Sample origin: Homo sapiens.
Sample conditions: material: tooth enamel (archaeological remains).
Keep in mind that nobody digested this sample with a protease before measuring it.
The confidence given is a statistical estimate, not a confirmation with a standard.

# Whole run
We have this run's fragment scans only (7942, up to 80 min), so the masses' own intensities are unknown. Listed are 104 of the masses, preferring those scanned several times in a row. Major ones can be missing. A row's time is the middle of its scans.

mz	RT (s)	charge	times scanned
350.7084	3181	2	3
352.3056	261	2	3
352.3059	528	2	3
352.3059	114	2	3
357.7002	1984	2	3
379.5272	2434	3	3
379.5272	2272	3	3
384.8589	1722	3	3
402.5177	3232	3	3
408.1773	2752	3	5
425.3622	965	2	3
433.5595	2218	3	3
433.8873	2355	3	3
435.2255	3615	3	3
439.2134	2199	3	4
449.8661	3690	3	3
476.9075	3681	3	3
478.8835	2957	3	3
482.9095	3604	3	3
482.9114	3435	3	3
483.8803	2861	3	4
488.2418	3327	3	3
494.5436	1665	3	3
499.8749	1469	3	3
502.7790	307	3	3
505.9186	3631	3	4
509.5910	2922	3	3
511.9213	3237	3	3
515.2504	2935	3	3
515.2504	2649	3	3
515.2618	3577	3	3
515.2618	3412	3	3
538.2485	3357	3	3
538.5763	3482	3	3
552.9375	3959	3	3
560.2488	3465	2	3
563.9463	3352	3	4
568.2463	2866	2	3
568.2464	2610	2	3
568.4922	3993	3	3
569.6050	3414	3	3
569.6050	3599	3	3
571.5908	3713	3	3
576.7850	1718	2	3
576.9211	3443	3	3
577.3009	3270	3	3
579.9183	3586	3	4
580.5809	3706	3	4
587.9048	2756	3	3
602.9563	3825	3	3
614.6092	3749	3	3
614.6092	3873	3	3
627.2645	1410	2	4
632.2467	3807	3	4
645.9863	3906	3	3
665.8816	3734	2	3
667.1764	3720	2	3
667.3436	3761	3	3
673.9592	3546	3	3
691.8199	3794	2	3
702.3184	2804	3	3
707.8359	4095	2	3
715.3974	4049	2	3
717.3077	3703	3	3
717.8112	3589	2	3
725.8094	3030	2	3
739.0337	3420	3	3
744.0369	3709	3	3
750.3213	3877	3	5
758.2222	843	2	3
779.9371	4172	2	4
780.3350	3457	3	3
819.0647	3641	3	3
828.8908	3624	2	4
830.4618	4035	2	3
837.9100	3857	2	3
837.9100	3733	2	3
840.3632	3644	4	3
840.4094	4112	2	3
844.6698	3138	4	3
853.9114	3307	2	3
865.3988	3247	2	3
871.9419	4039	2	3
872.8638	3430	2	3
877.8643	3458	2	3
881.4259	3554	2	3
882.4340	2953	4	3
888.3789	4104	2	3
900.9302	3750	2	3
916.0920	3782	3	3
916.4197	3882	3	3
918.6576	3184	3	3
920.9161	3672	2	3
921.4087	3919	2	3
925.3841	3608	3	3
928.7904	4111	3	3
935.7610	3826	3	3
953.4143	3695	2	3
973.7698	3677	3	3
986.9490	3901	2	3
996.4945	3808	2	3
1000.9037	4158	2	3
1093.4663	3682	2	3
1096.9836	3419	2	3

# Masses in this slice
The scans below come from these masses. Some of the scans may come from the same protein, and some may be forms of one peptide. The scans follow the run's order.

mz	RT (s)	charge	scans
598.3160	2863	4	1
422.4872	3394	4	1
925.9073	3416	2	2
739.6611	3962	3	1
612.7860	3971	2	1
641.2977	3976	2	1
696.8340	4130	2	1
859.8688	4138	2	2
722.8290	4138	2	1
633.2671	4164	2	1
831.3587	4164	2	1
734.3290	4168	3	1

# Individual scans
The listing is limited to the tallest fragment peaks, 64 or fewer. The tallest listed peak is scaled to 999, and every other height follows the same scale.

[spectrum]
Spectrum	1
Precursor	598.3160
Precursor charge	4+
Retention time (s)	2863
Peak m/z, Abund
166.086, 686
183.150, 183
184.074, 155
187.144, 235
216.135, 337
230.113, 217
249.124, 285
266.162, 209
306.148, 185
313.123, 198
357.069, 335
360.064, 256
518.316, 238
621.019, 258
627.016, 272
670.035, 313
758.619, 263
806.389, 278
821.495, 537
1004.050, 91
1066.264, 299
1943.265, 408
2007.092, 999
Peak labels: y1 at 166.086 | b2 at 216.135 | y2-CH4SO at 249.124 | int(HK) at 266.162 | y2 at 313.123 | b10 2+ at 518.316 | b18 3+ at 627.016 | b8 at 821.495 | b20 2+ at 1004.050 | b20 at 2007.092
Likeliest peptide: SKAVHKAVLTIDEKGTEAAGAM(ox)F
Probability correct: 90%

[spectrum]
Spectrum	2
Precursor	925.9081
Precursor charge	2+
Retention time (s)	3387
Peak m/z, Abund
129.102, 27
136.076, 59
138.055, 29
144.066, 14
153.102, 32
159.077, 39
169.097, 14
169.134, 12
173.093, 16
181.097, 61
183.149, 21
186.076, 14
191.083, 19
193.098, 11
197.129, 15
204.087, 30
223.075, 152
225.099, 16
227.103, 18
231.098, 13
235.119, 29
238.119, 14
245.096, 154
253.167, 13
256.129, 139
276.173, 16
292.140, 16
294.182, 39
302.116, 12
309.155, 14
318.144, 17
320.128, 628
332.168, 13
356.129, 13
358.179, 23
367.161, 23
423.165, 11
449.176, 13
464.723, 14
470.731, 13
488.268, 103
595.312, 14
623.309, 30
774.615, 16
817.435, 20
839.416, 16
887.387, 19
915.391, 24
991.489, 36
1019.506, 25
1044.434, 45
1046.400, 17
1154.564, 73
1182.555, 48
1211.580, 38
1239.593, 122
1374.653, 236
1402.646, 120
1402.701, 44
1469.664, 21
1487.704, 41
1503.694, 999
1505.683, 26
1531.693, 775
Peak labels: imm. Y at 136.076 | y2-CH4SO at 159.077 | a2 at 191.083 | y2 at 223.075 | int(EP) at 227.103 | int(PM(ox)) at 245.096 | y3-CH4SO at 256.129 | y3-H2O at 302.116 | y3 at 320.128 | b3 at 332.168 | int(PPY) at 358.179 | y4 at 449.176 | b4 at 488.268 | b9 at 1019.506 | a10 at 1154.564 | b10 at 1182.555 | b11 at 1239.593 | a12 at 1374.653 | b12 at 1402.646 | a13 at 1503.694 | b13 at 1531.693
Likeliest peptide: SMIRPPYSSYGYEPM(ox)G
Probability correct: 99%

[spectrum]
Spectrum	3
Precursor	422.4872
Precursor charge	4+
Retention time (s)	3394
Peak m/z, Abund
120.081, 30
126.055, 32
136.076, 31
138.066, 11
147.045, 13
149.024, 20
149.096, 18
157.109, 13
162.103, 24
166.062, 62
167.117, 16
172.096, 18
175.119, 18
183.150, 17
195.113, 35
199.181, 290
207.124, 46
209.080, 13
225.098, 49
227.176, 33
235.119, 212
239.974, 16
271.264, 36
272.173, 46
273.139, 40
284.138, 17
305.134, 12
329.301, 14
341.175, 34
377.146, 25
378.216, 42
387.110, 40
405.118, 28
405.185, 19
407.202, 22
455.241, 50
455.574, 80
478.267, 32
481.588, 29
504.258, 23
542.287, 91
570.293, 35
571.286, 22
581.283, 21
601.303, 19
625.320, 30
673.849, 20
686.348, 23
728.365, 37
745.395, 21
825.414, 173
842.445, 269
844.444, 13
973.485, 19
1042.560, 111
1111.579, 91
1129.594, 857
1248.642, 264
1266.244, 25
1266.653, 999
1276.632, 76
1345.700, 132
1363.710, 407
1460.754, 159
Peak labels: y1-H2O at 157.109 | int(PP-CO) at 167.117 | y1 at 175.119 | int(PP) at 195.113 | a2 at 199.181 | int(PH-CO) at 207.124 | int(HS) at 225.098 | b2 at 227.176 | int(PH) at 235.119 | y2 at 272.173 | int(PW) at 284.138 | y11 3+ at 455.241 | y11 3+ iso1 at 455.574 | y7 2+ at 478.267 | y4-NH3 at 542.287 | int(PWMR) at 571.286 | y10-NH3 2+ at 625.320 | y11-NH3 2+ at 673.849 | y5-NH3 at 728.365 | y5 at 745.395 | y6-NH3 at 825.414 | y6 at 842.445 | y8 at 1042.560 | y9-H2O at 1111.579 | y9 at 1129.594 | y10-H2O at 1248.642 | y10 at 1266.653 | y11-H2O at 1345.700 | y11 at 1363.710 | y12 at 1460.754
Likeliest peptide: LLPPHSSLPWMRPR
Probability correct: 99%

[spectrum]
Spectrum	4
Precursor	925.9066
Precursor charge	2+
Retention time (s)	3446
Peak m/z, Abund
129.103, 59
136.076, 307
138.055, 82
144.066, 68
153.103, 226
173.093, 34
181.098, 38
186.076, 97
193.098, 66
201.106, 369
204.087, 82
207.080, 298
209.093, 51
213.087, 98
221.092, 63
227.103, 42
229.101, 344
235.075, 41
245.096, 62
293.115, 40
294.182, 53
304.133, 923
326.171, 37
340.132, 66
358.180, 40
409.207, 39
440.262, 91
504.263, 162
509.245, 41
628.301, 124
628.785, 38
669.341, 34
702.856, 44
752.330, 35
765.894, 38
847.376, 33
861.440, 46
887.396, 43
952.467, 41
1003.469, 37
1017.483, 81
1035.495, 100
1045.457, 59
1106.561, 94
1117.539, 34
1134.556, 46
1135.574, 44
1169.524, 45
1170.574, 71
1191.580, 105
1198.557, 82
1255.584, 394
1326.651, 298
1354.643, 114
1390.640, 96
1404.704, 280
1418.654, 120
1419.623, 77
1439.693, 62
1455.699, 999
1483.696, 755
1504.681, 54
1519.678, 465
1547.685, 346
Peak labels: imm. Y at 136.076 | y2 at 207.080 | b2 at 235.075 | y3 at 304.133 | int(PPY) at 358.180 | b4-CH4SO at 440.262 | b4 at 504.263 | b9-H2O 2+ at 509.245 | b11 2+ at 628.301 | y13 2+ at 752.330 | b7 at 861.440 | b9-H2O at 1017.483 | b9 at 1035.495 | b10-CH4SO at 1134.556 | b11-CH4SO at 1191.580 | b10 at 1198.557 | b11 at 1255.584 | b12-CH4SO at 1354.643 | a12 at 1390.640 | b12 at 1418.654 | b13-CH4SO at 1483.696 | b13 at 1547.685
Likeliest peptide: SM(ox)IRPPYSSYGYEPMG
Probability correct: 99%

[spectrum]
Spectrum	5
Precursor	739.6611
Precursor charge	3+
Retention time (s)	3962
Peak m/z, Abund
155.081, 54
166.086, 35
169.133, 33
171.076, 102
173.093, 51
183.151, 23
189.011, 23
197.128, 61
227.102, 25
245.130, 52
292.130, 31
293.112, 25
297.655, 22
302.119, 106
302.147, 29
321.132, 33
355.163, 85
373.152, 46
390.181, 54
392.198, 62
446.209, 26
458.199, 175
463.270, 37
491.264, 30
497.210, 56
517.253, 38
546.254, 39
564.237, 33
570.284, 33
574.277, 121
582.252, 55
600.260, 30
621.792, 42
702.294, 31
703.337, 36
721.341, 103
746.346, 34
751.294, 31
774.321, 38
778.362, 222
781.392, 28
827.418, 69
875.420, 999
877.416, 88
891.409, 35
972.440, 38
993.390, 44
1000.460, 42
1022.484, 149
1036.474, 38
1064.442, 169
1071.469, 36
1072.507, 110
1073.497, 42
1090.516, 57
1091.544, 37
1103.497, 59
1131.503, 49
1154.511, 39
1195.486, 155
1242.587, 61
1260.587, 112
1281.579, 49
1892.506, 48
Peak labels: y2-H2O at 155.081 | y2 at 173.093 | int(FP) at 245.130 | int(AYG) at 292.130 | int(FPG) at 302.147 | b4 at 458.199 | b9 2+ at 497.210 | y5 at 517.253 | y6 at 574.277 | b6 at 702.294 | y7 at 721.341 | y8 at 778.362 | y9 at 875.420 | b9 at 993.390 | y10 at 1022.484 | b10 at 1064.442 | b20 2+ at 1071.469 | b11 at 1195.486 | y13 at 1281.579
Likeliest peptide: GREDPM(ox)AYGAMFPGFGGMRPG
Probability correct: 99%

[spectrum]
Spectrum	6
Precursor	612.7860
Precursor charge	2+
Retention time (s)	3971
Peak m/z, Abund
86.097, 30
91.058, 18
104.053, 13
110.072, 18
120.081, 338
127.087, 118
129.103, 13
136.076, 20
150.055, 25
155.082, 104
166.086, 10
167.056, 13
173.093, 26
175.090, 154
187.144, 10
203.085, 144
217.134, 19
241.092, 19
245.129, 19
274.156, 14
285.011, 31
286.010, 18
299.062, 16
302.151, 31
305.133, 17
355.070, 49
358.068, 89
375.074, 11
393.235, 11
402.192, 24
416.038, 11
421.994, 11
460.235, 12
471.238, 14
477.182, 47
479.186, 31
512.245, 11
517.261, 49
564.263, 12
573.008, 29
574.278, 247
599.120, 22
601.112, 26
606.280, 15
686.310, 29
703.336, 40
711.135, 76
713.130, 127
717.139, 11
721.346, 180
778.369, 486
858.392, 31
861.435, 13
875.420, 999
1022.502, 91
Compared with scan 5, this peptide measures about 992.40 Da lighter. Recurring here: that scan's y2, y5, y6, y7, y8, y9 and y10. Moved by the same mass: scan 5's b11 to 203.085 (b2 here).
Peak labels: imm. M at 104.053 | imm. F at 120.081 | y2-H2O at 155.082 | y2 at 173.093 | a2 at 175.090 | b2 at 203.085 | int(FP-CO) at 217.134 | int(FP) at 245.129 | int(FPG) at 302.151 | int(GGMR) at 402.192 | y4 at 460.235 | y5 at 517.261 | y6 at 574.278 | y7 at 721.346 | y8 at 778.369 | y9-NH3 at 858.392 | y9 at 875.420 | y10 at 1022.502
Likeliest peptide: AMFPGFGGMRPG
Probability correct: 99%

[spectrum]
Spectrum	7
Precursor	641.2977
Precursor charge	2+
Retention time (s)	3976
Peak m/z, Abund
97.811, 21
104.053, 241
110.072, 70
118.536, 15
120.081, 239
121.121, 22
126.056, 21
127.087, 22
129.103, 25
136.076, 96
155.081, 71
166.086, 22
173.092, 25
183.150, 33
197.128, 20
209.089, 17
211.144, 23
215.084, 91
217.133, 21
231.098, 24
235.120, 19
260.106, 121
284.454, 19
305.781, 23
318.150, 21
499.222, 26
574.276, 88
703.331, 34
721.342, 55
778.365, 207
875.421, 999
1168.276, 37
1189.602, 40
Relative to scan 6, this peptide measures about 57.02 Da heavier. The peaks in common include scan 6's y2, y6, y7, y8 and y9. Shifted by that mass: scan 6's b2 to 260.106 (b3 here).
Peak labels: imm. M at 104.053 | imm. F at 120.081 | y2-H2O at 155.081 | y2 at 173.092 | b3 at 260.106 | y6 at 574.276 | y7 at 721.342 | y8 at 778.365 | y9 at 875.421
Likeliest peptide: GAMFPGFGGMRPG
Probability correct: 99%

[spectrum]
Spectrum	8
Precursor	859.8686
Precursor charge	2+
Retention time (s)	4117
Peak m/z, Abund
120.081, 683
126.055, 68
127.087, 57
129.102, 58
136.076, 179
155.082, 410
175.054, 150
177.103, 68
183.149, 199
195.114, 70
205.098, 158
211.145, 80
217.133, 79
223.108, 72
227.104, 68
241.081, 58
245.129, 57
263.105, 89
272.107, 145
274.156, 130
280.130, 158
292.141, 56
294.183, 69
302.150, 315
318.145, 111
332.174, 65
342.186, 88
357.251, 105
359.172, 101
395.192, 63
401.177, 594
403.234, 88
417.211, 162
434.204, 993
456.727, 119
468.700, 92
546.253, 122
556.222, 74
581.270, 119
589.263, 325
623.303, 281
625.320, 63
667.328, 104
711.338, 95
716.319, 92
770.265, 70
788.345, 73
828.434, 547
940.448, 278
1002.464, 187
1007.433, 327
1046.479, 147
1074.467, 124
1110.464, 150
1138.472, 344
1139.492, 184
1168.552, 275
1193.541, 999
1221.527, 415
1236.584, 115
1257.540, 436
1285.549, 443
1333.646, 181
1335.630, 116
Peak labels: imm. F at 120.081 | imm. Y at 136.076 | y3 at 280.130 | int(FPG) at 302.150 | int(PGFG) at 359.172 | b3 at 401.177 | y5 at 434.204 | b8 2+ at 468.700 | y6 at 581.270 | b9 at 1007.433 | y11 at 1074.467 | b10 at 1138.472 | y12 at 1221.527 | a11 at 1257.540 | b11 at 1285.549
Likeliest peptide: REDPM(ox)AYGAMFPGFGG
Probability correct: 98%

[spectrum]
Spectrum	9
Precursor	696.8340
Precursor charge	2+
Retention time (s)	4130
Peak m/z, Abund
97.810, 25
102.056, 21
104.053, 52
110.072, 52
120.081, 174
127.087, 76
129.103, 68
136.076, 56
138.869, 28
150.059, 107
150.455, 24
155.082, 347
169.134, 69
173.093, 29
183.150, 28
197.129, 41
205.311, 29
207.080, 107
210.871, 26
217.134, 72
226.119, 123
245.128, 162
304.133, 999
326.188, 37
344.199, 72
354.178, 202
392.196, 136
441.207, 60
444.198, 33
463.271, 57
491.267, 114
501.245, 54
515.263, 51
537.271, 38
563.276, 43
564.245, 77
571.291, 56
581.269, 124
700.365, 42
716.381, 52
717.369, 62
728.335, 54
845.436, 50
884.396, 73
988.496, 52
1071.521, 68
Peak labels: imm. M at 104.053 | imm. F at 120.081 | int(PG-CO) at 127.087 | y1 at 150.059 | int(PG) at 155.082 | a2 at 169.134 | b2 at 197.129 | y2 at 207.080 | int(PF-CO) at 217.134 | int(PQ) at 226.119 | int(PF) at 245.128 | y3 at 304.133 | b3-H2O at 326.188 | b3 at 344.199 | int(PQQ) at 354.178 | int(PFF) at 392.196 | a4 at 463.271 | b4 at 491.267 | int(FPQQ) at 501.245 | b6 at 716.381 | y9-H2O at 884.396 | b9 at 988.496 | b10-H2O at 1071.521
Likeliest peptide: VPFFPQQSGTPGM
Probability correct: 99%

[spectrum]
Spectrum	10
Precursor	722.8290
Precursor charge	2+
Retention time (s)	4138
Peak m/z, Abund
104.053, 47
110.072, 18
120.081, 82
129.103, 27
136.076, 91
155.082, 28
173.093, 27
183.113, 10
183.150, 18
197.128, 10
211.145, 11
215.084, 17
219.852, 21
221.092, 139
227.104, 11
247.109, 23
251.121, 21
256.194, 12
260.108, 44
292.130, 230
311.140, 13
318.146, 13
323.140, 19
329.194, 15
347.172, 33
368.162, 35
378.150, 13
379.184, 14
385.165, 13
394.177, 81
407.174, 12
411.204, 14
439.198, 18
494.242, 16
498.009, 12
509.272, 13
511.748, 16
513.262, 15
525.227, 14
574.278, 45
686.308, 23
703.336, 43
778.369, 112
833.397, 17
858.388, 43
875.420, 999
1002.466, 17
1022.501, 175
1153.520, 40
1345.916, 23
Against scan 7, this peptide measures about 163.06 Da heavier. Shared peaks include that scan's y2, y6, y8 and y9.
Peak labels: imm. M at 104.053 | imm. F at 120.081 | imm. Y at 136.076 | y2-H2O at 155.082 | y2 at 173.093 | b2 at 221.092 | int(GAM) at 260.108 | b3 at 292.130 | y3 at 329.194 | int(GAMF) at 407.174 | y10 2+ at 511.748 | y6 at 574.278 | y8 at 778.369 | y9-NH3 at 858.388 | y9 at 875.420 | y11 at 1153.520
Likeliest peptide: YGAMFPGFGGMRPG
Probability correct: 99%

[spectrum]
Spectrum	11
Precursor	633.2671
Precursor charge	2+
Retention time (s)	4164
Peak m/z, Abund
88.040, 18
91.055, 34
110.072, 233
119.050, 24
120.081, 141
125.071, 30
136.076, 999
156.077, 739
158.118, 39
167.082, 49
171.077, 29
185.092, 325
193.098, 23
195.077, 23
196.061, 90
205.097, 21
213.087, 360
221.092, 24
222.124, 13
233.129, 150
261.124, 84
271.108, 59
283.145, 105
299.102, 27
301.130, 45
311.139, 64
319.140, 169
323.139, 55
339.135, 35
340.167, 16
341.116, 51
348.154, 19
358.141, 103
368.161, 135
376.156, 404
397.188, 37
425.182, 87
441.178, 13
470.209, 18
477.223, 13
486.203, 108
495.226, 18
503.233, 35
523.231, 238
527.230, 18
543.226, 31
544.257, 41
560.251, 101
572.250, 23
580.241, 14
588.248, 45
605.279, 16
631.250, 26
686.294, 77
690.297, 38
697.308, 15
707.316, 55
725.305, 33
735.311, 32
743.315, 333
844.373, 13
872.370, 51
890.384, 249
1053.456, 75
Peak labels: imm. F at 120.081 | imm. Y at 136.076 | int(GY-CO) at 193.098 | b2 at 205.097 | int(GY) at 221.092 | b4-H2O at 301.130 | b4 at 319.140 | b5 at 376.156 | b6 at 523.231 | y6 at 572.250 | b7 at 580.241 | y8 at 686.294 | y9 at 743.315 | y10 at 890.384
Likeliest peptide: FGGGGFGGGGYGGGY-(amid)
Probability correct: 90%

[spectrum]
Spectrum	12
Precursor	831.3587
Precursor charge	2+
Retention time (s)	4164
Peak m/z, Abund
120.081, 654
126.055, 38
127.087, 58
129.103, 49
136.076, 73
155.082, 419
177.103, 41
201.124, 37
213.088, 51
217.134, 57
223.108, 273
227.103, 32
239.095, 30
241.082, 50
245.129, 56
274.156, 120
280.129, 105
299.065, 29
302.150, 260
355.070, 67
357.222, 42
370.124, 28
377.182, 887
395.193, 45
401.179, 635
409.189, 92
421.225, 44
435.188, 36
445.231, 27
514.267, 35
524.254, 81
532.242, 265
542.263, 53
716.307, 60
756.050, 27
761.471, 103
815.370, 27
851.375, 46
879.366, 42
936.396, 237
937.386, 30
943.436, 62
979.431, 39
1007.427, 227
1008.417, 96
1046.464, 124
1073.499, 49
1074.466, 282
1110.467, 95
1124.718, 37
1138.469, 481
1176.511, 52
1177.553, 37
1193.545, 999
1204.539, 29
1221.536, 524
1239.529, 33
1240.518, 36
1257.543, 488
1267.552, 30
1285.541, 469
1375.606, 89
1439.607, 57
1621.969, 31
Compared with scan 8, the neutral mass is about 57.02 Da lighter. Shared peaks include that scan's b3, b9, b10 and b11. Moved by the same mass: that scan's y3 to 223.108 (y2 here), y5 to 377.182 (y4 here), y6 to 524.254 (y5 here).
Peak labels: imm. F at 120.081 | int(PG-CO) at 127.087 | imm. Y at 136.076 | int(PG) at 155.082 | int(DP) at 213.088 | int(FP-CO) at 217.134 | y2 at 223.108 | int(FP) at 245.129 | y3 at 280.129 | int(FPG) at 302.150 | y4 at 377.182 | b3 at 401.179 | y5 at 524.254 | b6 at 716.307 | b7-CH4SO at 815.370 | a7 at 851.375 | b7 at 879.366 | b8 at 936.396 | a9 at 979.431 | b9 at 1007.427 | b10-CH4SO at 1074.466 | a10 at 1110.467 | b10 at 1138.469 | b11-CH4SO at 1221.536 | a11 at 1257.543 | b11 at 1285.541 | b13-CH4SO at 1375.606 | b13 at 1439.607
Likeliest peptide: REDPM(ox)AYGAMFPGFG
Probability correct: 99%

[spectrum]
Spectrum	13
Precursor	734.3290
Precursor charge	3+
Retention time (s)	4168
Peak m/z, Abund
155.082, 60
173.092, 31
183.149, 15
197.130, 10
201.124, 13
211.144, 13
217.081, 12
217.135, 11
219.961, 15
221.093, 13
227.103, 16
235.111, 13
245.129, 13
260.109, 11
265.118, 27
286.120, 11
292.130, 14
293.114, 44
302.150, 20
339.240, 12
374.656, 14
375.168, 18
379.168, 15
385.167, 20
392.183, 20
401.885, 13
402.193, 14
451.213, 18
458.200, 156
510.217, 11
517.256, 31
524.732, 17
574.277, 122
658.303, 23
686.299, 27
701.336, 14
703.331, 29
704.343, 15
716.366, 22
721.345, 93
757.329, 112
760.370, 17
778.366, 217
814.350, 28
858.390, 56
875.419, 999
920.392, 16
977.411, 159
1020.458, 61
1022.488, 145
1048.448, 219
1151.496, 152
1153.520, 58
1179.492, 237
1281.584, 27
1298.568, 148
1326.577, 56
Against scan 5, this peptide measures about 16.00 Da lighter. Recurring here: scan 5's y2, y5, y6, y7, y8, y9, y10 and y13. Shifted by that mass: that scan's b6 to 686.299, b9 to 977.411, b10 to 1048.448, b11 to 1179.492.
Peak labels: y2-H2O at 155.082 | y2 at 173.092 | int(FP-CO) at 217.135 | b4-NH3 2+ at 221.093 | int(FP) at 245.129 | int(GAM) at 260.109 | int(AYG) at 292.130 | int(FPG) at 302.150 | b7 2+ at 379.168 | int(GGMR) at 402.193 | b4 at 458.200 | y5 at 517.256 | b10 2+ at 524.732 | y6 at 574.277 | b6 at 686.299 | y7 at 721.345 | b7 at 757.329 | y8 at 778.366 | b15 2+ at 814.350 | y9-NH3 at 858.390 | y9 at 875.419 | b8 at 920.392 | b9 at 977.411 | a10 at 1020.458 | y10 at 1022.488 | b10 at 1048.448 | a11 at 1151.496 | y11 at 1153.520 | b11 at 1179.492 | y13 at 1281.584
Likeliest peptide: GREDPMAYGAMFPGFGGMRPG
Probability correct: 99%

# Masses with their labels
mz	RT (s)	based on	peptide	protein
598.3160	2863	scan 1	SKAVHKAVLTIDEKGTEAAGAM(ox)F	SERPINA1
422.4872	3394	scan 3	LLPPHSSLPWMRPR	AMBN
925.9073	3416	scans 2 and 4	SM(ox)IRPPYSSYGYEPMG	AMELY
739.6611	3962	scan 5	GREDPM(ox)AYGAMFPGFGGMRPG	AMBN
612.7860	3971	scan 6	AMFPGFGGMRPG	AMBN
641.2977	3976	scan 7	GAMFPGFGGMRPG	AMBN
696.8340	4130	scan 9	VPFFPQQSGTPGM	AMBN
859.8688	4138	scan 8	REDPM(ox)AYGAMFPGFGG	AMBN
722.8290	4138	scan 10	YGAMFPGFGGMRPG	AMBN
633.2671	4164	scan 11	FGGGGFGGGGYGGGY-(amid)	KRT1 (or a close relative), a contaminant
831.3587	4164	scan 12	REDPM(ox)AYGAMFPGFG	AMBN
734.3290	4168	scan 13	GREDPMAYGAMFPGFGGMRPG	AMBN

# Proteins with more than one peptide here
- Scans 3, 5, 6, 7, 8, 9, 10, 12 and 13: 8 peptides of Ameloblastin (AMBN, Q9NP70). These scans cover residues 27-39, 79-92 and 268-288 of its 447 residues.